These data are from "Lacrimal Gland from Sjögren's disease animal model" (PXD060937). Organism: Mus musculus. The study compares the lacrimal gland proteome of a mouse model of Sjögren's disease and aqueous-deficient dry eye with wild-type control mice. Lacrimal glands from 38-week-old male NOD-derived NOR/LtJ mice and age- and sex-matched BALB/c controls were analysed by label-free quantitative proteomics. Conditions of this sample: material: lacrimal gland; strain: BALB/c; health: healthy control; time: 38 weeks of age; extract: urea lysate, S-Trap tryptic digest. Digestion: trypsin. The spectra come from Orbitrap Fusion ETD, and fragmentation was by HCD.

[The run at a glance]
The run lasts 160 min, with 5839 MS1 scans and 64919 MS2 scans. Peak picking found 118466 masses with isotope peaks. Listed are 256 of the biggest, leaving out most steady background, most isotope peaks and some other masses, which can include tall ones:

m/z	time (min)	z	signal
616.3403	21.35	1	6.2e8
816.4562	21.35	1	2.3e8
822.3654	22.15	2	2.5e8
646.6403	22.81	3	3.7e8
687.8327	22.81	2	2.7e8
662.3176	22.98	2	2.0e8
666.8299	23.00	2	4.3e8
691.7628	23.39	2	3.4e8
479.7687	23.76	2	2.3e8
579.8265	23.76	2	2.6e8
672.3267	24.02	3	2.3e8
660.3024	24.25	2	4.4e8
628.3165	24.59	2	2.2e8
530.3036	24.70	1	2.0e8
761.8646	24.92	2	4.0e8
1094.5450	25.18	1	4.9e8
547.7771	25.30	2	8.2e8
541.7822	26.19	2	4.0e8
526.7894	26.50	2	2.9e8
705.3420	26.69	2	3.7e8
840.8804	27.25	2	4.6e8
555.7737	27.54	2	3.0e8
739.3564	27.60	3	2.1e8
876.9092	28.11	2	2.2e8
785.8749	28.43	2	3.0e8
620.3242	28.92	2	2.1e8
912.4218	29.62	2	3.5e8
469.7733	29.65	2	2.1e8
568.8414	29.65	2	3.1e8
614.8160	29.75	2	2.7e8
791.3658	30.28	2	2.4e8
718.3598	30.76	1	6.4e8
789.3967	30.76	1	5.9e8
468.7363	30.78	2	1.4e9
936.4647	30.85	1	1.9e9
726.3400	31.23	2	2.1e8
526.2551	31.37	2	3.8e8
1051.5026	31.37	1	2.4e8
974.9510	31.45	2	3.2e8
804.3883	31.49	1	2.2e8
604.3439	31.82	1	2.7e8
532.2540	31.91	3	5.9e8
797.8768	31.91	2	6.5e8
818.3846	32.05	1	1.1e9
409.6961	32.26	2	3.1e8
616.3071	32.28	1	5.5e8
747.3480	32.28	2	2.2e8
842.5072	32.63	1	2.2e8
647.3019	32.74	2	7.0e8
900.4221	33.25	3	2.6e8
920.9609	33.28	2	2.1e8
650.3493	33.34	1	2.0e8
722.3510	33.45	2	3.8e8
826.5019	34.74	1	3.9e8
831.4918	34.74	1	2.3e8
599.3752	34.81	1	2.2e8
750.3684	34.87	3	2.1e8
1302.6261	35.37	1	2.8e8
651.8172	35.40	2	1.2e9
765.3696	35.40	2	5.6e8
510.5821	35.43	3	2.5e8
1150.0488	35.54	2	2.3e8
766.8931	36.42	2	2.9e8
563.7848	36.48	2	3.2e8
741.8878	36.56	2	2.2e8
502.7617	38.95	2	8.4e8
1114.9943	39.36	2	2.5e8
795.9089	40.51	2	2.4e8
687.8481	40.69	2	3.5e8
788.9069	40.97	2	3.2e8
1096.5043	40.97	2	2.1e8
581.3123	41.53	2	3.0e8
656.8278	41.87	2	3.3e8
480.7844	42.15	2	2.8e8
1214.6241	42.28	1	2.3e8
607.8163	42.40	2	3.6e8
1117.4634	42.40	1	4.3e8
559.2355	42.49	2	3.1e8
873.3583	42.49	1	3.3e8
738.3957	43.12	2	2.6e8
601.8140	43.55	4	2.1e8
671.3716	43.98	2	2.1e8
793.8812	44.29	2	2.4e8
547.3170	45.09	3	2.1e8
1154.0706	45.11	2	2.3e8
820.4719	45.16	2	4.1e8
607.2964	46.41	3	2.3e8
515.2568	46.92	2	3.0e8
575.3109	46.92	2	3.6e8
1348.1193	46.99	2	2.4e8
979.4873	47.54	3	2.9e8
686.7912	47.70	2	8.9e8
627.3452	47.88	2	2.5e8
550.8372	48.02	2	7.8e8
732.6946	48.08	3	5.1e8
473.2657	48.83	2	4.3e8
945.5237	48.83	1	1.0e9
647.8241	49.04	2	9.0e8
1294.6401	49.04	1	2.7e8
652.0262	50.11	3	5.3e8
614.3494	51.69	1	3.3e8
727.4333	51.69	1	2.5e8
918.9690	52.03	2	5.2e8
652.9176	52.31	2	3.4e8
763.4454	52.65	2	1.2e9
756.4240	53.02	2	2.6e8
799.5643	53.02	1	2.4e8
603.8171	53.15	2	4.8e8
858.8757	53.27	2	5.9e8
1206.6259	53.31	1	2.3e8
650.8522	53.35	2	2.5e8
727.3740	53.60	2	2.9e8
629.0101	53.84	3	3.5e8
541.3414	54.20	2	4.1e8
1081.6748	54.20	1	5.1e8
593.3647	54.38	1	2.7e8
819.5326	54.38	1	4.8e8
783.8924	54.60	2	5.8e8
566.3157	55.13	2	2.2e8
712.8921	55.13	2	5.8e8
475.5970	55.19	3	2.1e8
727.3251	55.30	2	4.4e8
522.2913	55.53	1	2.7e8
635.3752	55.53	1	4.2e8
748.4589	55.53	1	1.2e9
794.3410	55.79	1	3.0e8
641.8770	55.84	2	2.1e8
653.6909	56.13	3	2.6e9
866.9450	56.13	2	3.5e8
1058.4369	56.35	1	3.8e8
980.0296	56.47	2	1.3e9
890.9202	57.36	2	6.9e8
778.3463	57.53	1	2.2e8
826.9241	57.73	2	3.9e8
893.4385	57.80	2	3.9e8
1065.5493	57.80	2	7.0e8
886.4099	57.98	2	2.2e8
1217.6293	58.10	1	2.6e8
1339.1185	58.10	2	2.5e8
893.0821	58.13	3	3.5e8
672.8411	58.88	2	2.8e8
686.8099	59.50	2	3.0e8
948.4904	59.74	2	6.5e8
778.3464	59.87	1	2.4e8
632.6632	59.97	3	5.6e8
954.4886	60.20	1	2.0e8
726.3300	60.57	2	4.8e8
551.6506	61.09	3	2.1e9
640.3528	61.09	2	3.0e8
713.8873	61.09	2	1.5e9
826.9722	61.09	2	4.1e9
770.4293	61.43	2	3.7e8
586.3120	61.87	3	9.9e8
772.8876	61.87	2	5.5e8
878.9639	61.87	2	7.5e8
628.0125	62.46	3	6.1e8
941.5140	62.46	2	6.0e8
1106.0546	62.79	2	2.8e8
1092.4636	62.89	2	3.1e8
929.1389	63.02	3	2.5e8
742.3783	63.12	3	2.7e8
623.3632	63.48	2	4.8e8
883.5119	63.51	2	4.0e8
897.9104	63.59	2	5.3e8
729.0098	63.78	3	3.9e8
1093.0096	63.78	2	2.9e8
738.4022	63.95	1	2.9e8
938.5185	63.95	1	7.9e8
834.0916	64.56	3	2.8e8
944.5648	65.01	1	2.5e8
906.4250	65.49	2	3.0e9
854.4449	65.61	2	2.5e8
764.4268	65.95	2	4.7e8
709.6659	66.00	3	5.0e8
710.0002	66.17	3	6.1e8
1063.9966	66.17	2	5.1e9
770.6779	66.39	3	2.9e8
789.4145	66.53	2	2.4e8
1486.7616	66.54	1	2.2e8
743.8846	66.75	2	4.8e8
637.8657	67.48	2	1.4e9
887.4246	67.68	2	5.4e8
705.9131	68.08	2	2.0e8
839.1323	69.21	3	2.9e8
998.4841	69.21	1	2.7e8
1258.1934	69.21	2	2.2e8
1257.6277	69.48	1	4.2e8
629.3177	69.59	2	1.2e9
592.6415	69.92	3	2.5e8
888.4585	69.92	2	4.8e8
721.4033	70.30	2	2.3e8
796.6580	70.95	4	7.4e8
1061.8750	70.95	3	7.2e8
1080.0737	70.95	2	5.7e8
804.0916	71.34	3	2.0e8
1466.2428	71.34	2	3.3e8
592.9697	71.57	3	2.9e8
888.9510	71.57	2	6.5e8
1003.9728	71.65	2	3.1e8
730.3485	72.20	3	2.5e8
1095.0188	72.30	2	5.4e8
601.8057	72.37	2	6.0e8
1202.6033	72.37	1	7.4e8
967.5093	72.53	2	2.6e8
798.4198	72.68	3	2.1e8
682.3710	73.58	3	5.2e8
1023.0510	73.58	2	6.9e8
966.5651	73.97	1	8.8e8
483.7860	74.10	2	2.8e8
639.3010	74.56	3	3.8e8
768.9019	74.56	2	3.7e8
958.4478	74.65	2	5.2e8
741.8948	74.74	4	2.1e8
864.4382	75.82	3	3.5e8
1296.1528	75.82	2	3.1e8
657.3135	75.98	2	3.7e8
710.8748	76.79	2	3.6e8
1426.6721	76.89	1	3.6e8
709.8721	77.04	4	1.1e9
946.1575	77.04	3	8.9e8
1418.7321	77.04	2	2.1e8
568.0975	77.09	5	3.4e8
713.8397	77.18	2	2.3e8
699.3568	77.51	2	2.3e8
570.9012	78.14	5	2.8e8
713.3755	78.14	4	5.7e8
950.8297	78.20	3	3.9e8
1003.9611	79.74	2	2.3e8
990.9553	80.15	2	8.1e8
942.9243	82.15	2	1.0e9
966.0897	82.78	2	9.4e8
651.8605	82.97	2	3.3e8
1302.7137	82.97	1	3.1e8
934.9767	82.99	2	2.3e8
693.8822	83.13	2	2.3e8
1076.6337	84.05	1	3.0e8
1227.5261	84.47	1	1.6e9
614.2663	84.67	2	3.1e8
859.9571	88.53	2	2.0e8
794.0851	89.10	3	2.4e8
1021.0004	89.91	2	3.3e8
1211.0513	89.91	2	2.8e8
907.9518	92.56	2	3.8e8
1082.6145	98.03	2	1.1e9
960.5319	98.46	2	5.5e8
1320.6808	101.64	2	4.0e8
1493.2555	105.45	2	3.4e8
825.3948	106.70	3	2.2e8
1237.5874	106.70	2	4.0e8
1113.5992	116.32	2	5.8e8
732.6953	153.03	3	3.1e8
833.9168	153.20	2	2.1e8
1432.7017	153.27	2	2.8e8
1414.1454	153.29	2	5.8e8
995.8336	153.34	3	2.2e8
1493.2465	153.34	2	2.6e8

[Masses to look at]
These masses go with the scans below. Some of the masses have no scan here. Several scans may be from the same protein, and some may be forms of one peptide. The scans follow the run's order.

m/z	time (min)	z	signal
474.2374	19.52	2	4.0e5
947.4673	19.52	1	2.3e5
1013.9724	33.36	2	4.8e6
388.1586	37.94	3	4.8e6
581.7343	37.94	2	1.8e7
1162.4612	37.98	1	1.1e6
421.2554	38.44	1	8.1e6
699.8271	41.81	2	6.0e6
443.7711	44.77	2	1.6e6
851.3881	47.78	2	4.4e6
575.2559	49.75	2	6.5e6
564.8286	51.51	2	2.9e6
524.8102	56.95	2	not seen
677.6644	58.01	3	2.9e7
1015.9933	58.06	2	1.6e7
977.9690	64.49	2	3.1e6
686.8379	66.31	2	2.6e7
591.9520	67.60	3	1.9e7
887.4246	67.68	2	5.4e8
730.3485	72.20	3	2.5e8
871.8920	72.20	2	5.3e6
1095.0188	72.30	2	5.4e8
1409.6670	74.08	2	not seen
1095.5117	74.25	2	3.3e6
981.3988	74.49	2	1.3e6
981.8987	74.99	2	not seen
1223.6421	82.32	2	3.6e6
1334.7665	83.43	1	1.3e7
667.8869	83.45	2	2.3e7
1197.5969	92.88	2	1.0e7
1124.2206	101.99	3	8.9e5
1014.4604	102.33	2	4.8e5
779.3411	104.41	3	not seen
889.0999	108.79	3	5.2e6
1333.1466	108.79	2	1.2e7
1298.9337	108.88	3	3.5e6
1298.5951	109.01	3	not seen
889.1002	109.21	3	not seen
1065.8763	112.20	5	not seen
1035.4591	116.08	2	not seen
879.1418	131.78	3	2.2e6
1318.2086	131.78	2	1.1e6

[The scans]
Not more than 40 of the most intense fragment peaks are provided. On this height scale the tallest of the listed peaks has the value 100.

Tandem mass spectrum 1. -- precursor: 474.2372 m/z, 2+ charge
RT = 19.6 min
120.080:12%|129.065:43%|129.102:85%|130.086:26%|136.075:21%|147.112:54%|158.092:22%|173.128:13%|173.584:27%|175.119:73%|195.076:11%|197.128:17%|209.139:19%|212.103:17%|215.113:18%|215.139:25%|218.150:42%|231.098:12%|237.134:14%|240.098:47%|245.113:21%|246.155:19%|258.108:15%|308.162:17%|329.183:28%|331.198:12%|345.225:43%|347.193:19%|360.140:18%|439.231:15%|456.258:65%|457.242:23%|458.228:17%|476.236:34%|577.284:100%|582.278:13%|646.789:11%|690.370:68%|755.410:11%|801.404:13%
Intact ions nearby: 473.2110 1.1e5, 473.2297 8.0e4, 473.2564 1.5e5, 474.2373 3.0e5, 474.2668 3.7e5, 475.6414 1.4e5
Best match: EQLTEEAK
How sure: 99%
Source protein: DnaJ homolog subfamily B member 11 (Dnajb11, Q99KV1)
Labelled peaks:
ion	m/z
y1-H2O	129.102
y1-NH3	130.086
y1	147.112
y2	218.150
b2-H2O	240.098
b2	258.108
y3-H2O	329.183
y3	347.193
int(TEE)	360.140
y4-H2O	458.228
y4	476.236
y5	577.284
y6	690.370
y7-NH3	801.404

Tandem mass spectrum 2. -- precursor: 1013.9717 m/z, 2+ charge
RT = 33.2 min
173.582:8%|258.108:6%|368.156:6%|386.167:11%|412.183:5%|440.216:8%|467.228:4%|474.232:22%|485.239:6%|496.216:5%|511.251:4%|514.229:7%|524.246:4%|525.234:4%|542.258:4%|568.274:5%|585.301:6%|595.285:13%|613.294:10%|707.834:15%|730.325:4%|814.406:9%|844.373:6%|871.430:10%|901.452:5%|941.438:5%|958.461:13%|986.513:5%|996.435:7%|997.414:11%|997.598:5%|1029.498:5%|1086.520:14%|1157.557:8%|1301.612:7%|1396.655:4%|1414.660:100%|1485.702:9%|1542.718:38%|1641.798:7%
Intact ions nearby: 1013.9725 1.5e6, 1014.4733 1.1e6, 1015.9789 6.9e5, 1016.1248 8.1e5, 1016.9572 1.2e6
Best match: unknown

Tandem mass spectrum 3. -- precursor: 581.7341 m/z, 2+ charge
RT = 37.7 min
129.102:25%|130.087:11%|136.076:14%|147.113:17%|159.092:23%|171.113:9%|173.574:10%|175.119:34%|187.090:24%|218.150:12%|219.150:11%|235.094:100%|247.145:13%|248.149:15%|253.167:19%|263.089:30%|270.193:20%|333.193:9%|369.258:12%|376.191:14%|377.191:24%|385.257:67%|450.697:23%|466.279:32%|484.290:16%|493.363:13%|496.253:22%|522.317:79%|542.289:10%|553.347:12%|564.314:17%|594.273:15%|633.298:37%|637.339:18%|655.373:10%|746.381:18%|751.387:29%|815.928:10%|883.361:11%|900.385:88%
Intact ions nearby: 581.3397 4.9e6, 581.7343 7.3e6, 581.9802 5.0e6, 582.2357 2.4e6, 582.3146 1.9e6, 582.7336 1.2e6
Best match: C(mmts)LC(mmts)NDHPIR
How sure: 99%
Source protein: Prolactin-inducible protein homolog (Pip, P02816)
Labelled peaks:
ion	m/z
y1	175.119
a2	235.094
b2	263.089
y2-H2O	270.193
y3	385.257
y7^2	450.697
y4	522.317
y5	637.339
y6	751.387
y7-NH3	883.361
y7	900.385

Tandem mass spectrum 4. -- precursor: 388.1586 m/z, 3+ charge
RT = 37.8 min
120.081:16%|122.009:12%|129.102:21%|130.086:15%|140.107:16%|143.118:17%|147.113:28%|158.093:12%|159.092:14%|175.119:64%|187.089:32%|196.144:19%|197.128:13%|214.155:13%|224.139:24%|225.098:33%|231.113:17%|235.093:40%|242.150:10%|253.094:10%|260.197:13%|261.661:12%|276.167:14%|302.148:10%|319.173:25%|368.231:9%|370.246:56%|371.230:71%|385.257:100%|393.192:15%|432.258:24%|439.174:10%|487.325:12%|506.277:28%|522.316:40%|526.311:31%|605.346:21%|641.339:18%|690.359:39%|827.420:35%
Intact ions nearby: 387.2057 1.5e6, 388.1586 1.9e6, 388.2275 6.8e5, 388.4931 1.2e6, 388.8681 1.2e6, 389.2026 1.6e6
The same neutral mass as scan 3, in a different charge state and at about the same time. Shared peaks include scan 3's y1, y3 and y4.
Best match: C(mmts)LC(mmts)NDHPIR
How sure: 99%
Source protein: Prolactin-inducible protein homolog (Pip, P02816)
Labelled peaks:
ion	m/z
a1	122.009
y1-NH3	158.093
y1	175.119
a2	235.093
y4^2	261.661
y5^2	319.173
y3-NH3	368.231
y3	385.257
y4	522.316

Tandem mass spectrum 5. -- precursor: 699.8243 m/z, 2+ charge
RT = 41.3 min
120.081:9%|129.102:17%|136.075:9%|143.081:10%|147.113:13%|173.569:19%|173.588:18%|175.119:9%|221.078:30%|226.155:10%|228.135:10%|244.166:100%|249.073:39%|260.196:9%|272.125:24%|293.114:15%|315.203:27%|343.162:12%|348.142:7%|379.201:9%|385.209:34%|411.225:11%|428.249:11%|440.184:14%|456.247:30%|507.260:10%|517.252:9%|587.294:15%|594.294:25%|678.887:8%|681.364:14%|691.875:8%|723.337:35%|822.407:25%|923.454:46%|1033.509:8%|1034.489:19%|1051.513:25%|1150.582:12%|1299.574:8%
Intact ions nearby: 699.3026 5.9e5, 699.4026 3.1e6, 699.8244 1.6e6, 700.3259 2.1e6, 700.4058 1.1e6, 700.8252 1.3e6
Best match: VC(mmts)VQTVESGAMTK
How sure: 99%
Source protein: Isocitrate dehydrogenase [NADP], mitochondrial (Idh2, P54071)
Labelled peaks:
ion	m/z
y1-H2O	129.102
y1	147.113
a2	221.078
int(VQ)	228.135
b2	249.073
b3	348.142
y3	379.201
int(VQTV)	428.249
y5	507.260
y10-H2O^2	517.252
y6	594.294
y7	723.337
y8	822.407
y9	923.454
y10-H2O	1033.509
y10-NH3	1034.489
y10	1051.513
y11	1150.582
y12	1299.574

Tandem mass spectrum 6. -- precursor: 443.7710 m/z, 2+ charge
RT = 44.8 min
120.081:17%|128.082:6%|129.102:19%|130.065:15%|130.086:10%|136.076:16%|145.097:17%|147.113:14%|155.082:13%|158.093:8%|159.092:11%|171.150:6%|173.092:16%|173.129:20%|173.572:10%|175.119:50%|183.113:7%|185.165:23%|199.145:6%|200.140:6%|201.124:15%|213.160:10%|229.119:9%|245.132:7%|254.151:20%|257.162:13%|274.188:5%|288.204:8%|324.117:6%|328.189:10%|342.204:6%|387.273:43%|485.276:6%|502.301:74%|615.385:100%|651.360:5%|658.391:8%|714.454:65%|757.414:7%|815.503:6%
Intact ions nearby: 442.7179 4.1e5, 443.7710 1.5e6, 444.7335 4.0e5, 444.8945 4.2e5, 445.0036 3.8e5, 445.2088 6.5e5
Best match: ATVIDIVR
How sure: 99%
Source protein: Prolactin-inducible protein homolog (Pip, P02816)
Labelled peaks:
ion	m/z
a2	145.097
b2-H2O	155.082
y1-NH3	158.093
b2	173.092
int(TV-CO)	173.129
y1	175.119
int(TV-H2O)	183.113
int(VI-CO)	185.165
int(TV)	201.124
int(VI)	213.160
int(ID)	229.119
b3-H2O	254.151
y2-NH3	257.162
y2	274.188
int(VID)	328.189
int(IDI)	342.204
y3	387.273
y4-NH3	485.276
y4	502.301
y5	615.385
y6	714.454
y7	815.503

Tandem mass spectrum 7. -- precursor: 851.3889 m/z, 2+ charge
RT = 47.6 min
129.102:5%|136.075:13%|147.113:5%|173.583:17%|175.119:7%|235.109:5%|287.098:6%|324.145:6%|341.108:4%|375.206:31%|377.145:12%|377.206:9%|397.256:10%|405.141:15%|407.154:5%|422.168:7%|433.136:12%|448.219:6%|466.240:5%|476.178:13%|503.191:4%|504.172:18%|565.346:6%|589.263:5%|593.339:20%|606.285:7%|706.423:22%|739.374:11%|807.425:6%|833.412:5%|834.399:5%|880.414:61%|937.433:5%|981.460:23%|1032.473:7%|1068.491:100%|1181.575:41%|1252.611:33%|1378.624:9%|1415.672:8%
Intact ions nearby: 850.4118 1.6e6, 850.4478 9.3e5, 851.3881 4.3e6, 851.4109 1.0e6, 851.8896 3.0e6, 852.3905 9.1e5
Best match: NN(deam)GYAISTPTSEQYR
How sure: 98%
Source protein: 2-oxoisovalerate dehydrogenase subunit alpha, mitochondrial (Bckdha, P50136)
Labelled peaks:
ion	m/z
immonium Y	136.075
y1	175.119
int(YA)	235.109
b3	287.098
int(N(deam)GYA)	407.154
b4-NH3	433.136
y3	466.240
b5-H2O	503.191
b5-NH3	504.172
y7	880.414
y8	981.460
y9	1068.491
y10	1181.575
y11	1252.611
y12	1415.672

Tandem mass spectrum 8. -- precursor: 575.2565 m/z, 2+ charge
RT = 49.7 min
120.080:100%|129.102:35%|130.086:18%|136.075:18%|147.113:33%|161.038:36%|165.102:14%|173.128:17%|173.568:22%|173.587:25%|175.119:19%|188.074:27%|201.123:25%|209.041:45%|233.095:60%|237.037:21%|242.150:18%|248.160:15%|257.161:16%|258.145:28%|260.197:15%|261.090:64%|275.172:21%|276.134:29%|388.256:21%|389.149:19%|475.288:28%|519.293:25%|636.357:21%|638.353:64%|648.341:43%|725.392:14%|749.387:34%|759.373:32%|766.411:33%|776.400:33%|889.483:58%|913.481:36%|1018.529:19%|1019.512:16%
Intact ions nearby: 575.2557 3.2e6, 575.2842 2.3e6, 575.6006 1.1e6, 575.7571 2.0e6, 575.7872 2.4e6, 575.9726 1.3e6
Best match: SC(mmts)FQYSIQK
How sure: 99%
Source protein: Isocitrate dehydrogenase [NADP], mitochondrial (Idh2, P54071)
Labelled peaks:
ion	m/z
immonium F	120.080
y1-H2O	129.102
y1-NH3	130.086
immonium Y	136.075
y1	147.113
int(SI-CO)	173.128
int(SI)	201.123
a2	209.041
b2	237.037
int(IQ)	242.150
y2-H2O	257.161
y2-NH3	258.145
y2	275.172
int(FQ)	276.134
y3	388.256
y4	475.288
y5	638.353
y6-NH3	749.387
y6	766.411
y7	913.481

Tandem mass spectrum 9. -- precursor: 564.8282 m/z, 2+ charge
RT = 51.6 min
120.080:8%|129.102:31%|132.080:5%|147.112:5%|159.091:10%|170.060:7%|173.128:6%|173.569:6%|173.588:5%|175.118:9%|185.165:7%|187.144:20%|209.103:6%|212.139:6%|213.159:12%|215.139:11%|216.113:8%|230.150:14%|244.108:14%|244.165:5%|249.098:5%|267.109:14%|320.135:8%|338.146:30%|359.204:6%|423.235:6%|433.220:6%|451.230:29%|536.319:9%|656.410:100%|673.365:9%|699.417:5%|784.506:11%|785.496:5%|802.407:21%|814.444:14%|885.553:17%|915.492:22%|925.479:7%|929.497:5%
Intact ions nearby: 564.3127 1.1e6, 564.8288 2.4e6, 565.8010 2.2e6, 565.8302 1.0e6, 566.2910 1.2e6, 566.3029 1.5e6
Best match: GWTKPITIGR
How sure: 99%
Source protein: Isocitrate dehydrogenase [NADP], mitochondrial (Idh2, P54071)
Labelled peaks:
ion	m/z
immonium W	159.091
y1	175.118
a2	216.113
b2	244.108
y9^2	536.319
y6	656.410
y7	784.506
y8	885.553

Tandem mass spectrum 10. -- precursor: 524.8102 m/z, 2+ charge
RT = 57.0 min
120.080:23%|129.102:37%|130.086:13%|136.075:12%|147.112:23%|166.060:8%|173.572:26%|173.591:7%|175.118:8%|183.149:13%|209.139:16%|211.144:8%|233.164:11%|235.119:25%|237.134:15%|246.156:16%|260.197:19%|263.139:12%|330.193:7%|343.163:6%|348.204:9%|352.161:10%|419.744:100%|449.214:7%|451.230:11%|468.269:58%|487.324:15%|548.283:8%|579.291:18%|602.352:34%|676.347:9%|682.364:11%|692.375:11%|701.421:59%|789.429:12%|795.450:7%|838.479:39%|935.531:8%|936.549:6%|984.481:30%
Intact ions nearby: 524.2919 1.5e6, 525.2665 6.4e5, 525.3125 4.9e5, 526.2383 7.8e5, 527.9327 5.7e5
Best match: LPHVDVQLK
How sure: 99%
Source protein: Isocitrate dehydrogenase [NADP], mitochondrial (Idh2, P54071)
Labelled peaks:
ion	m/z
y1-H2O	129.102
y1-NH3	130.086
y1	147.112
a2	183.149
int(HV-CO)	209.139
b2	211.144
int(PH)	235.119
int(HV)	237.134
y2	260.197
b3-H2O	330.193
int(DVQ)	343.163
b3	348.204
int(HVD)	352.161
y7^2	419.744
int(PHVD)	449.214
int(HVDV)	451.230
y8^2	468.269
y4	487.324
int(PHVDV)	548.283
y5	602.352
y6	701.421
b7	789.429
y7	838.479
y8	935.531

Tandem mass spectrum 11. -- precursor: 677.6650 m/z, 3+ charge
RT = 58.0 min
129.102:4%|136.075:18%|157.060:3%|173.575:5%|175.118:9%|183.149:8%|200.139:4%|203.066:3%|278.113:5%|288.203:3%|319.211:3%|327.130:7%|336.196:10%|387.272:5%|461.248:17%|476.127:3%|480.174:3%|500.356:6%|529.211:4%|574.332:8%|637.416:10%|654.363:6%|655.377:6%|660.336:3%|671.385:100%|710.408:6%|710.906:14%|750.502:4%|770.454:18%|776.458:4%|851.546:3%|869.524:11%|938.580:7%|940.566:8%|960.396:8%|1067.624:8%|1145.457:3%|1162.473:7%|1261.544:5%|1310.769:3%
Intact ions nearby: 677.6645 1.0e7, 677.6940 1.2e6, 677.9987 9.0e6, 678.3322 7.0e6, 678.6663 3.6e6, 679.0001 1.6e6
Best match: EKNIC(mmts)PNDMAVVPITANR
How sure: 90%
Source protein: Prolactin-inducible protein homolog (Pip, P02816)
Labelled peaks:
ion	m/z
y1	175.118
int(PND)	327.130
y6^2	336.196
y4	461.248
int(C(mmts)PND)	476.127
int(PNDMA)	529.211
y5	574.332
y6-NH3	654.363
y6	671.385
y7	770.454
y8	869.524
y9	940.566
b8	960.396
b10	1162.473
b11	1261.544

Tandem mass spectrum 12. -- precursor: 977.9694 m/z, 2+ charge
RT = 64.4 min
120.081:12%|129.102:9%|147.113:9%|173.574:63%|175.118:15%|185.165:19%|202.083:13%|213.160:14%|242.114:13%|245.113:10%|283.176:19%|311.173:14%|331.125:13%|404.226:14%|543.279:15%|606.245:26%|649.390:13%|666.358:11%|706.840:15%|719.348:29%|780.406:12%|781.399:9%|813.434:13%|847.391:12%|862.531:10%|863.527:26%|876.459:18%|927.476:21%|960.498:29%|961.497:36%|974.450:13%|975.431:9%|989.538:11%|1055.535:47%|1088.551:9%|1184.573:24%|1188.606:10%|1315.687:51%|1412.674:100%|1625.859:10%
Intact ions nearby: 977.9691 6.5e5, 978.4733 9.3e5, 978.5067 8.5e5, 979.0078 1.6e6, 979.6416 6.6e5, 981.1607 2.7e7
Best match: LVSNEPMEGAFNYVQTR
How sure: 99%
Source protein: Prolactin-inducible protein homolog (Pip, P02816)
Labelled peaks:
ion	m/z
immonium F	120.081
y1	175.118
a2	185.165
b2	213.160
int(SNE)	331.125
y3	404.226
b5	543.279
y5	666.358
y12^2	706.840
y6	780.406
y7	927.476
y9	1055.535
y10	1184.573
y12	1412.674

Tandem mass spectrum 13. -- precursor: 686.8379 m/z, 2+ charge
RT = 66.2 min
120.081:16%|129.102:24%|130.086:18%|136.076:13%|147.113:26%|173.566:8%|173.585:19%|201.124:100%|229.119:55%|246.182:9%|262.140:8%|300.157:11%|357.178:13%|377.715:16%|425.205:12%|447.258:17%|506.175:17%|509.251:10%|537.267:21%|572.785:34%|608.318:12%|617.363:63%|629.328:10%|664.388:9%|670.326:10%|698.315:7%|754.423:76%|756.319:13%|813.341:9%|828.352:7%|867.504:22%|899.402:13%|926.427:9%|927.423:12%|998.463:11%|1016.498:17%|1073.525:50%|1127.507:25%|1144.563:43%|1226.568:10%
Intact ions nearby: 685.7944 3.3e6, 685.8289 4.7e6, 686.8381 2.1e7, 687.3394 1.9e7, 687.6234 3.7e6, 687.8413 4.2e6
Best match: DLAGC(mmts)IHGLSNVK
How sure: 99%
Source protein: Isocitrate dehydrogenase [NADP], mitochondrial (Idh2, P54071)
Labelled peaks:
ion	m/z
y1-H2O	129.102
y1-NH3	130.086
y1	147.113
a2	201.124
b2	229.119
y2	246.182
b3	300.157
b4	357.178
y7^2	377.715
y4	447.258
b5	506.175
y10^2	537.267
y11^2	572.785
y6	617.363
y12^2	629.328
y7	754.423
b7	756.319
b8	813.341
y8	867.504
b9	926.427
y9	1016.498
y10	1073.525
b11	1127.507
y11	1144.563
b12	1226.568

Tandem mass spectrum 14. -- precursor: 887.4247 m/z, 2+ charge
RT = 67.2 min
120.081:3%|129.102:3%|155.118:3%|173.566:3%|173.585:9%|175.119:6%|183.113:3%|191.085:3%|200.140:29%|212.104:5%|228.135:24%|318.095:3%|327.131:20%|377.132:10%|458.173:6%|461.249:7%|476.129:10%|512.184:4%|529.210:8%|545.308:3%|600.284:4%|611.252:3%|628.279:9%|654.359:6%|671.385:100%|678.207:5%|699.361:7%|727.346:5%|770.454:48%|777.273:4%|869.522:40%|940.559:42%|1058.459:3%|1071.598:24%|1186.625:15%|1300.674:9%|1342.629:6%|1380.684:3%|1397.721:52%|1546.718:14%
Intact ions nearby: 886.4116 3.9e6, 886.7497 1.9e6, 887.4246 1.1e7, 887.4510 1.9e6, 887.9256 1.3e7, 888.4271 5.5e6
Compared with scan 11, the neutral mass is about 257.14 Da lighter. Shared peaks include scan 11's y1, y4, y6, y7, y8 and y9.
Best match: NIC(mmts)PNDMAVVPITANR
How sure: 99%
Source protein: Prolactin-inducible protein homolog (Pip, P02816)
Labelled peaks:
ion	m/z
y1	175.119
a2	200.140
int(PN)	212.104
b2	228.135
int(PND)	327.131
b3	377.132
int(PNDM)	458.173
y4	461.249
int(C(mmts)PND)	476.129
int(PNDMA)	529.210
int(PNDMAV)	628.279
y6-NH3	654.359
y6	671.385
y13^2	699.361
y7	770.454
y8	869.522
y9	940.559
y10	1071.598
y11	1186.625
y12	1300.674
y13-NH3	1380.684
y13	1397.721
y14	1546.718

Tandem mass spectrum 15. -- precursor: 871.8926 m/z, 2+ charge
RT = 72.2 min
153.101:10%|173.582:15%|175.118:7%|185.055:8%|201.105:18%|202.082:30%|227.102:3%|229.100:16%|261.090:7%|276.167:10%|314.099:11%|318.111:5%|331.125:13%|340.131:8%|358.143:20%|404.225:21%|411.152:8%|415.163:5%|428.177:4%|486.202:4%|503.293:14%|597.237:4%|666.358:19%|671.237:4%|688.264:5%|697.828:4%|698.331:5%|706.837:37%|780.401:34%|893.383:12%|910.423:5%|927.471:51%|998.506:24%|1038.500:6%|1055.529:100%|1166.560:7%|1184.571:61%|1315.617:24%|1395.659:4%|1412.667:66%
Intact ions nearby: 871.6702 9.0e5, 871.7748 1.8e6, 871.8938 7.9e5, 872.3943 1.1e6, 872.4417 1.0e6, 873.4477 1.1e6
Relative to scan 12, this peptide measures about 212.15 Da lighter. The peaks in common include scan 12's y3, y5, y6, y7, y9, y10, y12 and y12^2. Shifted by that mass: that scan's b5 to 331.125 (b3 here).
Best match: SNEPMEGAFNYVQTR
How sure: 99%
Source protein: Prolactin-inducible protein homolog (Pip, P02816)
Labelled peaks:
ion	m/z
y1	175.118
b2-NH3	185.055
int(PM-CO)	201.105
b2	202.082
int(EP)	227.102
int(PM)	229.100
int(ME)	261.090
y2	276.167
b3-NH3	314.099
int(MEG)	318.111
b3	331.125
int(EPM-H2O)	340.131
int(EPM)	358.143
y3	404.225
b4-NH3	411.152
int(PMEG)	415.163
b4	428.177
int(PMEGA)	486.202
y4	503.293
y5	666.358
b6-NH3	671.237
b6	688.264
y12-H2O^2	697.828
y12-NH3^2	698.331
y12^2	706.837
y6	780.401
y7	927.471
y8	998.506
y9-NH3	1038.500
y9	1055.529
y10-H2O	1166.560
y10	1184.571
y11	1315.617
y12	1412.667

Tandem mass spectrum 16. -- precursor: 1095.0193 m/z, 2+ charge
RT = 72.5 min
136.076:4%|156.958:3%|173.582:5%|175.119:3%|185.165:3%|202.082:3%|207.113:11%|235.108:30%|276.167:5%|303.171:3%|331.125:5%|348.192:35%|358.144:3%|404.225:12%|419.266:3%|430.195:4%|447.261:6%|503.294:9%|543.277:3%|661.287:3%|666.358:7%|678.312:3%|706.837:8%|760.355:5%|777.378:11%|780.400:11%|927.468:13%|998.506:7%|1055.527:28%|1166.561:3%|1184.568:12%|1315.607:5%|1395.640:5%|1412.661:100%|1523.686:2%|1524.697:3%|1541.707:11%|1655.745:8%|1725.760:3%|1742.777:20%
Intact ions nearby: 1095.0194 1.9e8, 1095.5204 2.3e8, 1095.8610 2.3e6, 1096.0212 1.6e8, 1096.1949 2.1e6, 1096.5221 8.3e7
Against scan 12, this peptide measures about 234.10 Da heavier. Recurring here: that scan's y3, y5, y6, y7, y9, y10, y12 and y12^2. Moved by the same mass: scan 12's b2 to 447.261 (b4 here), b5 to 777.378 (b7 here).
Best match: AYLVSNEPMEGAFNYVQTR
How sure: 99%
Source protein: Prolactin-inducible protein homolog (Pip, P02816)
Labelled peaks:
ion	m/z
immonium Y	136.076
y1	175.119
int(SN)	202.082
a2	207.113
b2	235.108
y2	276.167
int(SNE)	331.125
b3	348.192
int(EPM)	358.144
y3	404.225
a4	419.266
int(VSNE)	430.195
b4	447.261
y4	503.294
y5	666.358
y12^2	706.837
b7-NH3	760.355
b7	777.378
y6	780.400
y7	927.468
y8	998.506
y9	1055.527
y10-H2O	1166.561
y10	1184.568
y11	1315.607
y12-NH3	1395.640
y12	1412.661
b14	1523.686
b14+i	1524.697
y13	1541.707
y14	1655.745
y15-NH3	1725.760
y15	1742.777

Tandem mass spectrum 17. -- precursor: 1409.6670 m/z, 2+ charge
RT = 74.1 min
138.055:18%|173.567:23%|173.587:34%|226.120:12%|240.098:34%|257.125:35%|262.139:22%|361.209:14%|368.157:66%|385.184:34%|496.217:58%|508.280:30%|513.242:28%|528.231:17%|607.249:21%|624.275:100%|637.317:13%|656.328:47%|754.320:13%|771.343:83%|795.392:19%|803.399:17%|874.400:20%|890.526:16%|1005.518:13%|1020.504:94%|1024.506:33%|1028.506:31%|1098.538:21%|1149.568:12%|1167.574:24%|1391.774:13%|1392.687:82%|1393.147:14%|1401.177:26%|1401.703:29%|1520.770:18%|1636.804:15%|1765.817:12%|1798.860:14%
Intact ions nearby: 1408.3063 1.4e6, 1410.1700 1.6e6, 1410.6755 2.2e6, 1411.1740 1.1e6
Best match: (pyro)-QQQQQFPSLDDKPQFPGASAEFVDK
How sure: 99%
Source protein: 2-oxoisovalerate dehydrogenase subunit alpha, mitochondrial (Bckdha, P50136)
Labelled peaks:
ion	m/z
int(PQ)	226.120
b2	240.098
int(QQ)	257.125
y2	262.139
y3	361.209
b3	368.157
int(QQQ)	385.184
b4	496.217
y4	508.280
int(QQQQ)	513.242
int(PSLDD)	528.231
b5-NH3	607.249
b5	624.275
y5	637.317
int(PSLDDK)	656.328
b6-NH3	754.320
b6	771.343
y7	795.392
y10	1020.504
y19^2	1024.506
y11-H2O	1149.568
y11	1167.574
y13	1392.687
parent-NH3^2	1401.177
y14	1520.770
b15	1798.860

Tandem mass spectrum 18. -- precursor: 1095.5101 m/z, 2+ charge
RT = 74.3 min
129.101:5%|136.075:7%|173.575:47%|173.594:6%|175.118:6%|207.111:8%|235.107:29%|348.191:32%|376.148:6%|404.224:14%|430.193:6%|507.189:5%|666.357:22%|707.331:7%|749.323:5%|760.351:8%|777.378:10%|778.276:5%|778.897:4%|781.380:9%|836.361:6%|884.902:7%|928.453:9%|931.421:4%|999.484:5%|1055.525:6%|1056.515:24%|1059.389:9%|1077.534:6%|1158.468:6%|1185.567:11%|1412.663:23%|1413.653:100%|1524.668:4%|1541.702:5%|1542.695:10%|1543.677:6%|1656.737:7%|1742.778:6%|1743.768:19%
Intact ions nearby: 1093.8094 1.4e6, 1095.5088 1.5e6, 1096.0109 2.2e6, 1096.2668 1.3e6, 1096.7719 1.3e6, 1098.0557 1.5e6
Against scan 16, this peptide measures about 0.98 Da heavier. The peaks in common include that scan's b2, b3, b7, y1, y3 and y5. Moved by the same mass: scan 16's b14 to 1524.668, y6 to 781.380, y7 to 928.453, y8 to 999.484, y9 to 1056.515.
Best match: AYLVSNEPMEGAFN(deam)YVQTR
How sure: 99%
Source protein: Prolactin-inducible protein homolog (Pip, P02816)
Labelled peaks:
ion	m/z
immonium Y	136.075
y1	175.118
a2	207.111
b2	235.107
b3	348.191
y3	404.224
int(VSNE)	430.193
y5	666.357
y12^2	707.331
b7-NH3	760.351
b7	777.378
y6	781.380
y7	928.453
y8	999.484
y9	1056.515
y10	1185.567
y12	1413.653
b14	1524.668
y13	1542.695
y14	1656.737
y15	1743.768

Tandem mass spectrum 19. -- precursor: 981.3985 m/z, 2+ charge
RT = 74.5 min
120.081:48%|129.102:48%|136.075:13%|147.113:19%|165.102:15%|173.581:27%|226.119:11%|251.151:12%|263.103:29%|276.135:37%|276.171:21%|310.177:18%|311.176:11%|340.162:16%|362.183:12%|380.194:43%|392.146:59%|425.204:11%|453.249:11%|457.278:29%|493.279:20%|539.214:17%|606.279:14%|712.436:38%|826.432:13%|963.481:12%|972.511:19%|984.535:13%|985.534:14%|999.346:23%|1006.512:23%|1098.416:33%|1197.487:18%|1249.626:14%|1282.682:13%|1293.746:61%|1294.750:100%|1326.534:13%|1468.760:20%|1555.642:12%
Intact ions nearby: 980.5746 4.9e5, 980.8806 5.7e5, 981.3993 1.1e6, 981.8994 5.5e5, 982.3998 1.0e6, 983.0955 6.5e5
Best match: FQMTQEVVC(mmts)DEC(mmts)PNVK
How sure: 99%
Source protein: DnaJ homolog subfamily B member 11 (Dnajb11, Q99KV1)
Labelled peaks:
ion	m/z
immonium F	120.081
y1-H2O	129.102
y1	147.113
b2	276.135
int(PNV)	311.176
y4	457.278
y5	606.279
b8	963.481
y8	999.346
y9	1098.416
y10	1197.487
y11	1326.534
y13	1555.642
Further peaks fit a co-eluting peptide: EIHLWFKPEELIDYK (2+), giving y2 310.177, b3 380.194, y3 425.204, b4 493.279, b6 826.432, y8 1006.512

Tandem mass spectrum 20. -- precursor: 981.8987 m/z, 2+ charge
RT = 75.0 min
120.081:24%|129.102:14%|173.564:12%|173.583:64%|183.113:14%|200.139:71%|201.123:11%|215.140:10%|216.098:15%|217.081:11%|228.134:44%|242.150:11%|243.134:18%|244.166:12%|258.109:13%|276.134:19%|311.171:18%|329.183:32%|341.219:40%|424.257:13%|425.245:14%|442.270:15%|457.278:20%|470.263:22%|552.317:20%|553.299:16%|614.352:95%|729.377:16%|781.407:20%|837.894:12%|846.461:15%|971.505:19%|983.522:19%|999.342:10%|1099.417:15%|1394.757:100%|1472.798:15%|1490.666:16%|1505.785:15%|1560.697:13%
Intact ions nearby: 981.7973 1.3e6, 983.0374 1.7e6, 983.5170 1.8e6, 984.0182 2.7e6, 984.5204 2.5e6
Best match: FQMTQEVVC(mmts)DEC(mmts)PNVK with an M+1 precursor
How sure: 60%
Next best: something else - 40%
Source protein: DnaJ homolog subfamily B member 11 (Dnajb11, Q99KV1), if the peptide is right
Labelled peaks:
ion	m/z
immonium F	120.081
y1-H2O	129.102
b2	276.134
y4	457.278
y8	999.342

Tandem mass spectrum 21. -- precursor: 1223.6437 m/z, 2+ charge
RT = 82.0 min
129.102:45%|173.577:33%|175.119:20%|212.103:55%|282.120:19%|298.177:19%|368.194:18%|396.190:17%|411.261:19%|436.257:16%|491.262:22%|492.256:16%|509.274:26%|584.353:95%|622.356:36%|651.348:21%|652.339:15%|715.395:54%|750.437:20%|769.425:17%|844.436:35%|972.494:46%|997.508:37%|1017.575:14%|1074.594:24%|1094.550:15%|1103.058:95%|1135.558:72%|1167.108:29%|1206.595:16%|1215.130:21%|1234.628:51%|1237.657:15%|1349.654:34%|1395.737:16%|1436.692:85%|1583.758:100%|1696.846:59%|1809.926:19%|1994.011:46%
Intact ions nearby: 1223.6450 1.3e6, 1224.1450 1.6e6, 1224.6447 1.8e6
Best match: LKPNPSLLFSDVYQEMPAQLR
How sure: 99%
Source protein: 2-oxoisovalerate dehydrogenase subunit alpha, mitochondrial (Bckdha, P50136)
Labelled peaks:
ion	m/z
y1	175.119
int(PN)	212.103
int(PSL)	298.177
int(PNPS)	396.190
int(PSLL)	411.261
b4-NH3	436.257
int(PNPSL)	509.274
y5	584.353
int(PNPSLL)	622.356
y6	715.395
y7	844.436
y8	972.494
y17^2	997.508
y19-NH3^2	1094.550
y19^2	1103.058
y9	1135.558
y20^2	1167.108
parent-NH3^2	1215.130
y10	1234.628
y11	1349.654
y12	1436.692
y13	1583.758
y14	1696.846
y15	1809.926
y17	1994.011

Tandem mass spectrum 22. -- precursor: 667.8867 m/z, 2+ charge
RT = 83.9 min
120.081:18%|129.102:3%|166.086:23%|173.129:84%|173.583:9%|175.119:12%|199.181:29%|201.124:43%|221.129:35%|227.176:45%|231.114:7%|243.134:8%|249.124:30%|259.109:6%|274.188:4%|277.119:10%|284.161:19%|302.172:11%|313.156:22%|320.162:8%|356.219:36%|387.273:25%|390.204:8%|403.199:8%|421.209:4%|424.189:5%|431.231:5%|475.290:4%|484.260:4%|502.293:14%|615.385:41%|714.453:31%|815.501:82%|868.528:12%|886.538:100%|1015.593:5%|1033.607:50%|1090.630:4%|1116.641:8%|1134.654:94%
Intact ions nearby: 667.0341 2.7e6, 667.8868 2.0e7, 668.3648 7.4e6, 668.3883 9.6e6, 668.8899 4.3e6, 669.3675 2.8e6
Against scan 6, this peptide measures about 448.23 Da heavier. The peaks in common include scan 6's y1, y2, y3, y5, y6 and y7.
Best match: TVTFATVIDIVR
How sure: 99%
Source protein: Prolactin-inducible protein homolog (Pip, P02816)
Labelled peaks:
ion	m/z
immonium F	120.081
a2	173.129
y1	175.119
b2	201.124
int(TF-CO)	221.129
int(TF-H2O)	231.114
int(TF)	249.124
y2	274.188
b3-H2O	284.161
b3	302.172
int(TFA)	320.162
y3	387.273
int(TFAT)	421.209
b4-H2O	431.231
y5	615.385
y6	714.453
y7	815.501
y8-H2O	868.528
y8	886.538
y9-H2O	1015.593
y9	1033.607
y10-H2O	1116.641
y10	1134.654

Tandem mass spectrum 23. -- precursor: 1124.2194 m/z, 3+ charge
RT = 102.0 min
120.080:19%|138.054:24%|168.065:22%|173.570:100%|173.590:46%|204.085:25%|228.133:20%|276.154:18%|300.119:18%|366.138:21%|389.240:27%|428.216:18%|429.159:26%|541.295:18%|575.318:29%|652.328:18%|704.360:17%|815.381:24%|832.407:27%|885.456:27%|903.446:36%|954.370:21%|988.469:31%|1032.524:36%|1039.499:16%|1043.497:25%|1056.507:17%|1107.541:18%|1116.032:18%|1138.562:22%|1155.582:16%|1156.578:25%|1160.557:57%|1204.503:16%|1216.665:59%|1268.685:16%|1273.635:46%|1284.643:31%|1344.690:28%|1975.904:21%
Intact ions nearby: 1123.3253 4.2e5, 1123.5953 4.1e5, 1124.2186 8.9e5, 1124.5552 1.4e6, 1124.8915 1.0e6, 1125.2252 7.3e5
Best match: EALNIGLTDEVLQPSDETTALEQAQEWLEK
How sure: 90%
Source protein: Ethylmalonyl-CoA decarboxylase (Echdc1, Q9D9V3)
Labelled peaks:
ion	m/z
int(LN)	228.133
y2	276.154
int(PSD)	300.119
y3	389.240
b4	428.216
int(PSDE)	429.159
b5	541.295
y4	575.318
y5	704.360
y6-NH3	815.381
y6	832.407
y7-H2O	885.456
y7	903.446
b10-NH3	1039.499
y18-NH3^2	1043.497
b10	1056.507
b11-NH3	1138.562
b11	1155.582
y9	1160.557
b12	1268.685
y10	1273.635
y11	1344.690

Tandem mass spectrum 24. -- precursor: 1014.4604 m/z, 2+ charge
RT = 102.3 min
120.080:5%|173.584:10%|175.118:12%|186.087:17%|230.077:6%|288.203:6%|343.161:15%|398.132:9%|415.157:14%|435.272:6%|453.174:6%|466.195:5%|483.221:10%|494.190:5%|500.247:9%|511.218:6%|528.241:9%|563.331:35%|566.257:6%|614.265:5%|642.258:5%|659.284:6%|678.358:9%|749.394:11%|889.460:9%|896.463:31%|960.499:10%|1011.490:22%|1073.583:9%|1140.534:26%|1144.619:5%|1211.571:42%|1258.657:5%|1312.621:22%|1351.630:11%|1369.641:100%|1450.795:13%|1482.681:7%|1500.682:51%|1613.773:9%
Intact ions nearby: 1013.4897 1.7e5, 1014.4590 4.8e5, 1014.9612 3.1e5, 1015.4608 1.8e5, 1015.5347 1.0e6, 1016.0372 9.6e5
Best match: GQNDLMGTAEDFADQFLR
How sure: 99%
Source protein: Surfeit locus protein 4 (Surf4, Q64310)
Labelled peaks:
ion	m/z
immonium F	120.080
y1	175.118
b2	186.087
int(ND)	230.077
y2	288.203
int(NDL)	343.161
b4-NH3	398.132
b4	415.157
y3	435.272
a5	500.247
b5-NH3	511.218
b5	528.241
y4	563.331
b6-NH3	642.258
b6	659.284
y5	678.358
y6	749.394
y7	896.463
y8	1011.490
y9	1140.534
y10	1211.571
y11	1312.621
y12-H2O	1351.630
y12	1369.641
y13-H2O	1482.681
y13	1500.682
y14	1613.773

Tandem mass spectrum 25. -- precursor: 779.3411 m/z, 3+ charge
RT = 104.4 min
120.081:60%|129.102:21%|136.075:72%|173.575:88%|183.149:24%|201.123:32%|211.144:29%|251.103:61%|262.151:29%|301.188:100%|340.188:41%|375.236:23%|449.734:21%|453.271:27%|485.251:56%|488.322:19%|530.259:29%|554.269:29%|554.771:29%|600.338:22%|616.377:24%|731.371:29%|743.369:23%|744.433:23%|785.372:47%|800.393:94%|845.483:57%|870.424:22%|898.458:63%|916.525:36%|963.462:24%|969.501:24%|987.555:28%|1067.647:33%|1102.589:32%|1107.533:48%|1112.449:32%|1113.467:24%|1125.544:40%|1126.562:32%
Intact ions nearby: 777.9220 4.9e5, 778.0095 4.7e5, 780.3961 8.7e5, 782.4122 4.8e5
Best match: DYPLELFMSQC(mmts)YGNVNDPGK
How sure: 90%
Source protein: 2-oxoisovalerate dehydrogenase subunit alpha, mitochondrial (Bckdha, P50136)
Labelled peaks:
ion	m/z
immonium F	120.081
y1-H2O	129.102
immonium Y	136.075
a2	251.103
y3	301.188
int(PLE)	340.188
int(PLEL)	453.271
y5	530.259
int(PLELF)	600.338
b6	731.371
y7	743.369
y8	800.393
y9	963.462
y10	1112.449

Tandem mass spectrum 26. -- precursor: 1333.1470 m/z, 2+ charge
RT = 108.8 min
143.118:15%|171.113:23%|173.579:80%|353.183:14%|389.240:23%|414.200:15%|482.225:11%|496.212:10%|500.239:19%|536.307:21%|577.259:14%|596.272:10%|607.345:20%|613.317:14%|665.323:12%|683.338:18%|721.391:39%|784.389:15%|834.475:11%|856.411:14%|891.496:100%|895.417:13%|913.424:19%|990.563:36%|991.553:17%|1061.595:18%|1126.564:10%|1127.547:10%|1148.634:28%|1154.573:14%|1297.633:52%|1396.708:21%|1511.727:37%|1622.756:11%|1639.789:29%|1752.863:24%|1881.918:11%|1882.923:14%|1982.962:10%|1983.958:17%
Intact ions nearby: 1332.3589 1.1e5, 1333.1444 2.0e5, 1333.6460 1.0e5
Best match: AVENPTATEIQDVC(mmts)SAVGLNAFLEK
How sure: 99%
Source protein: Signal recognition particle 19 kDa protein (Q8BZ07)
Labelled peaks:
ion	m/z
a2	143.118
b2	171.113
y3	389.240
b4	414.200
int(PTATE)	500.239
y4	536.307
y5	607.345
int(PTATEI)	613.317
b7-H2O	665.323
b7	683.338
y6	721.391
b8	784.389
y7	834.475
y8	891.496
b9-H2O	895.417
b9	913.424
y9	990.563
y10	1061.595
y21^2	1126.564
y11	1148.634
b11	1154.573
y12	1297.633
y13	1396.708
y14	1511.727
y15-NH3	1622.756
y15	1639.789
y16	1752.863
y17	1881.918
y17+i	1882.923
y18	1982.962
y18+i	1983.958

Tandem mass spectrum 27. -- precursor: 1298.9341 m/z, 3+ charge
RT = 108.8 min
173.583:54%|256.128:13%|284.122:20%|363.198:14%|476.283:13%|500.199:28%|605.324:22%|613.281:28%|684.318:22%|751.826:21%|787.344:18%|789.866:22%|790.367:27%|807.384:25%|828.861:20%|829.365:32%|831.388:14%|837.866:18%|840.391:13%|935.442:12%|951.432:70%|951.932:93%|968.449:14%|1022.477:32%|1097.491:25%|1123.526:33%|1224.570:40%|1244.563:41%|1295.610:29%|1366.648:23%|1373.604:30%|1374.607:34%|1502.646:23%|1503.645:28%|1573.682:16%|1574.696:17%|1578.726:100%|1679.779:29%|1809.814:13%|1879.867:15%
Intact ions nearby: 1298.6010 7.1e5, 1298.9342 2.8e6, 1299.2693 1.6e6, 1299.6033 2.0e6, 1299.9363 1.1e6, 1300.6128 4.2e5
Best match: none found

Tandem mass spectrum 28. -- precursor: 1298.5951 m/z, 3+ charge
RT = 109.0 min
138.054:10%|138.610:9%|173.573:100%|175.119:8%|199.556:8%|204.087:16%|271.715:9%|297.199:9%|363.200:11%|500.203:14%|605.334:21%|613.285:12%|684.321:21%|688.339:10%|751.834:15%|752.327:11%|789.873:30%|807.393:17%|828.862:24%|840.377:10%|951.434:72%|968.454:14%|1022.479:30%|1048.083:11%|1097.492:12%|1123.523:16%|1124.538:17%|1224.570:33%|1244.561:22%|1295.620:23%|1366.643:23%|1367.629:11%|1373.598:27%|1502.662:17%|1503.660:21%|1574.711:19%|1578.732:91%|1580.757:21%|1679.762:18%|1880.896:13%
Best match: (ac)-AAADELAFHEFEEATNLLAETPDAATTSQSDELTSR
How sure: 99%
Source protein: Protein YIPF2 (Yipf2, Q99LP8)
Labelled peaks:
ion	m/z
y1	175.119
y3	363.200
b5	500.203
y5	605.334
b6	613.285
b7	684.321
b13^2	751.834
y15^2	789.873
y7	807.393
b15-H2O^2	828.862
y16^2	840.377
b17^2	951.434
b9	968.454
y9	1022.479
b10	1097.492
y10	1123.523
y11	1224.570
b11	1244.561
y12	1295.620
y13	1366.643
b12	1373.598
b13	1502.662
b13+i	1503.660
y15	1578.732
y16	1679.762

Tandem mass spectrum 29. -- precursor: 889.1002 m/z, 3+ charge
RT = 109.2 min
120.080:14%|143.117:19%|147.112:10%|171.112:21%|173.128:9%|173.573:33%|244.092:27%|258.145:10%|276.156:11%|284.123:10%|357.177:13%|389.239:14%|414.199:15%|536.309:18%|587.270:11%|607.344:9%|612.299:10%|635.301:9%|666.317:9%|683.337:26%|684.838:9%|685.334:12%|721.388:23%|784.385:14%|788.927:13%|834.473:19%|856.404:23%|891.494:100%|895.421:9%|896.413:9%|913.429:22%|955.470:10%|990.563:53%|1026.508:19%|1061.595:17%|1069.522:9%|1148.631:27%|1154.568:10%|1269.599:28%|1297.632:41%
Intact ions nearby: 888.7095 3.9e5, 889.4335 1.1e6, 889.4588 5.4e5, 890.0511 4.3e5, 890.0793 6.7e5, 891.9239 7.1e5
Same neutral mass as scan 26, in a different charge state and at about the same time. Recurring here: that scan's y5, y6, y7, y8, y9, y10, y11 and y12.
Best match: AVENPTATEIQDVC(mmts)SAVGLNAFLEK
How sure: 99%
Source protein: Signal recognition particle 19 kDa protein (Q8BZ07)
Labelled peaks:
ion	m/z
immonium F	120.080
a2	143.117
y1	147.112
b2	171.112
int(EN)	244.092
y2-H2O	258.145
y2	276.156
int(IQD)	357.177
y3	389.239
b4	414.199
y4	536.309
y5	607.344
b6	612.299
b7-NH3	666.317
b7	683.337
y6	721.388
b8	784.385
y7	834.473
y8	891.494
b9-H2O	895.421
b9	913.429
y9	990.563
b10	1026.508
y10	1061.595
y20-NH3^2	1069.522
y11	1148.631
b11	1154.568
b12	1269.599
y12	1297.632

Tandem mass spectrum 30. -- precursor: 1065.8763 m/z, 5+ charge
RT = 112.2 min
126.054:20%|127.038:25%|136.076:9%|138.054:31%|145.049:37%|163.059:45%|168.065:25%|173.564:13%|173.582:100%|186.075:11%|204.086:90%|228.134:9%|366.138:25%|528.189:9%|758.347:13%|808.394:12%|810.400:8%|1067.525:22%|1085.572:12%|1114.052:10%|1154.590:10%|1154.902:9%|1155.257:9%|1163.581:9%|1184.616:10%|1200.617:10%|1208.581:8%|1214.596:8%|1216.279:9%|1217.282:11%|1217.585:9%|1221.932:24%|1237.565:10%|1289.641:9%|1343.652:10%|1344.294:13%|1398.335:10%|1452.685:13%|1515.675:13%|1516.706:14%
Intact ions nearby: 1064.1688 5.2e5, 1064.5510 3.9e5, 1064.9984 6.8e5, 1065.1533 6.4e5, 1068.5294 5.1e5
Best match: unassigned

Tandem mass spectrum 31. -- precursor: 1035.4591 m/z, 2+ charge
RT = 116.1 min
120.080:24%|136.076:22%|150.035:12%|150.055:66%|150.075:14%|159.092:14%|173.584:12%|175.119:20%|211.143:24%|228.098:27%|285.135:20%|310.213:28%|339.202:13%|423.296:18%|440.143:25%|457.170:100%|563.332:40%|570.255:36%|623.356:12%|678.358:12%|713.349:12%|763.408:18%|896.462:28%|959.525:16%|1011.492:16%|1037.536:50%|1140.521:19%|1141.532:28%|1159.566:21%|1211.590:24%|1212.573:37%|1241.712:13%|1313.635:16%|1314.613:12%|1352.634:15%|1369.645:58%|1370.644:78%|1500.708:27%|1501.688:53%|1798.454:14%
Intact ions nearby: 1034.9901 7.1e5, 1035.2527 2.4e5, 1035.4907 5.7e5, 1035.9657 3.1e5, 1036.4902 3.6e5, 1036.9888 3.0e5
Against scan 24, the neutral mass is about 42.00 Da heavier. Recurring here: scan 24's y1, y4, y5, y7, y8, y9, y10 and y12.
Best match: (ac)-GQNDLMGTAEDFADQFLR
How sure: 90%
Source protein: Surfeit locus protein 4 (Surf4, Q64310)
Labelled peaks:
ion	m/z
immonium F	120.080
y1	175.119
b2	228.098
b4-NH3	440.143
b4	457.170
y4	563.332
b5	570.255
y5	678.358
y7	896.462
y8	1011.492
y9	1140.521
y10	1211.590
y12-NH3	1352.634
y12	1369.645
y12+i	1370.644

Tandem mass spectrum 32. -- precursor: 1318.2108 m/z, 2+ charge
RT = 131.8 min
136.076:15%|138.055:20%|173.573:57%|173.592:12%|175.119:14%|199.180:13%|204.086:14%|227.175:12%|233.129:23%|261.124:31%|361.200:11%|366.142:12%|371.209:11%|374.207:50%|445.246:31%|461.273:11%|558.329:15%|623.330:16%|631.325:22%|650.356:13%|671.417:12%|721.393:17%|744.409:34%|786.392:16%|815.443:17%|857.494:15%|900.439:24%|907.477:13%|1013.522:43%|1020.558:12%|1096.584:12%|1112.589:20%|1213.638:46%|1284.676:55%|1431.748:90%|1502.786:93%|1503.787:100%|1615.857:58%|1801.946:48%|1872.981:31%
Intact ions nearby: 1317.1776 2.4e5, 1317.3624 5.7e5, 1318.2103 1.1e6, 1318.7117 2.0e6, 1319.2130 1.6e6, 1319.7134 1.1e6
Best match: LLYPYLAWLAFATVLNYYVWR
How sure: 99%
Source protein: Translocator protein (Tspo, P50637)
Labelled peaks:
ion	m/z
immonium Y	136.076
y1	175.119
a2	199.180
b2	227.175
int(YP-CO)	233.129
int(YP)	261.124
y2	361.200
int(LAW)	371.209
int(LYP)	374.207
int(PYLA)	445.246
y4	623.330
int(PYLAW)	631.325
b5	650.356
int(PYLAWL)	744.409
y5	786.392
y6	900.439
y7	1013.522
b8	1020.558
y8	1112.589
y9	1213.638
y10	1284.676
y11	1431.748
y12	1502.786
y12+i	1503.787
y13	1615.857
y14	1801.946
y15	1872.981

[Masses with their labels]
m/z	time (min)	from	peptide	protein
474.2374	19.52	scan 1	EQLTEEAK	Dnajb11
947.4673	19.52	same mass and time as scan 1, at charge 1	EQLTEEAK	Dnajb11
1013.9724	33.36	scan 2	unknown	-
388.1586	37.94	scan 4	C(mmts)LC(mmts)NDHPIR	Pip
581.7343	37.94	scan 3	C(mmts)LC(mmts)NDHPIR	Pip
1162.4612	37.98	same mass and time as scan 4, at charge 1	C(mmts)LC(mmts)NDHPIR	Pip
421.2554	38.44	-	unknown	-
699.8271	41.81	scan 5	VC(mmts)VQTVESGAMTK	Idh2
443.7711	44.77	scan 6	ATVIDIVR	Pip
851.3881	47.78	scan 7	NN(deam)GYAISTPTSEQYR	Bckdha
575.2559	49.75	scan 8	SC(mmts)FQYSIQK	Idh2
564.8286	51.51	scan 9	GWTKPITIGR	Idh2
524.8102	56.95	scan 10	LPHVDVQLK	Idh2
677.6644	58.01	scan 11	EKNIC(mmts)PNDMAVVPITANR	Pip
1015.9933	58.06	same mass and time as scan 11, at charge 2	EKNIC(mmts)PNDMAVVPITANR	Pip
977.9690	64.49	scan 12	LVSNEPMEGAFNYVQTR	Pip
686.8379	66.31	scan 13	DLAGC(mmts)IHGLSNVK	Idh2
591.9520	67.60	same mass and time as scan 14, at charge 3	NIC(mmts)PNDMAVVPITANR	Pip
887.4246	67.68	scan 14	NIC(mmts)PNDMAVVPITANR	Pip
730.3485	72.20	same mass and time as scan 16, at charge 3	AYLVSNEPMEGAFNYVQTR	Pip
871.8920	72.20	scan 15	SNEPMEGAFNYVQTR	Pip
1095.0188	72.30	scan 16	AYLVSNEPMEGAFNYVQTR	Pip
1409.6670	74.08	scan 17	(pyro)-QQQQQFPSLDDKPQFPGASAEFVDK	Bckdha
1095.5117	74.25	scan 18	AYLVSNEPMEGAFN(deam)YVQTR	Pip
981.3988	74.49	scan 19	FQMTQEVVC(mmts)DEC(mmts)PNVK	Dnajb11
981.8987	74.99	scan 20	FQMTQEVVC(mmts)DEC(mmts)PNVK with an M+1 precursor (uncertain)	Dnajb11, if the peptide is right
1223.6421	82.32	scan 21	LKPNPSLLFSDVYQEMPAQLR	Bckdha
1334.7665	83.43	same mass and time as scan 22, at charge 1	TVTFATVIDIVR	Pip
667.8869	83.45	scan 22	TVTFATVIDIVR	Pip
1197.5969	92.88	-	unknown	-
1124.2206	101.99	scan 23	EALNIGLTDEVLQPSDETTALEQAQEWLEK	Echdc1
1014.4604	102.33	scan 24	GQNDLMGTAEDFADQFLR	Surf4
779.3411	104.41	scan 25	DYPLELFMSQC(mmts)YGNVNDPGK	Bckdha
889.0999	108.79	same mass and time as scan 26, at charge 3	AVENPTATEIQDVC(mmts)SAVGLNAFLEK	Signal recognition particle 19 kDa protein (Q8BZ07)
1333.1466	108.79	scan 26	AVENPTATEIQDVC(mmts)SAVGLNAFLEK	Signal recognition particle 19 kDa protein (Q8BZ07)
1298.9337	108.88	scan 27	unknown	-
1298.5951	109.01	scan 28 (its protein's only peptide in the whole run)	(ac)-AAADELAFHEFEEATNLLAETPDAATTSQSDELTSR	Yipf2 (rests on one peptide)
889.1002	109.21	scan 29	AVENPTATEIQDVC(mmts)SAVGLNAFLEK	Signal recognition particle 19 kDa protein (Q8BZ07)
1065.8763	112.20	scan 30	unknown	-
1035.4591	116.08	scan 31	(ac)-GQNDLMGTAEDFADQFLR	Surf4
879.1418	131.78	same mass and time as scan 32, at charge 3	LLYPYLAWLAFATVLNYYVWR	Tspo
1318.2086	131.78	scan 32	LLYPYLAWLAFATVLNYYVWR	Tspo

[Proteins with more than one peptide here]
- Scans 1 and 19: 2 peptides of DnaJ homolog subfamily B member 11 (Dnajb11, Q99KV1). These scans cover residues 185-200 and 329-336 of its 358 residues. Scan 20 may belong here too.
- Scans 3, 4, 6, 11, 12, 14, 15, 16, 18 and 22: 8 peptides of Prolactin-inducible protein homolog (Pip, P02816). These scans cover residues 70-97 and 107-136 of its 146 residues.
- Scans 5, 8, 9, 10 and 13: 5 peptides of Isocitrate dehydrogenase [NADP], mitochondrial (Idh2, P54071). These scans cover residues 72-80, 163-172, 234-242 and 401-426 of its 452 residues.
- Scans 7, 17, 21 and 25: 4 peptides of 2-oxoisovalerate dehydrogenase subunit alpha, mitochondrial (Bckdha, P50136). These scans cover residues 37-61, 165-184, 263-277 and 398-418 of its 442 residues.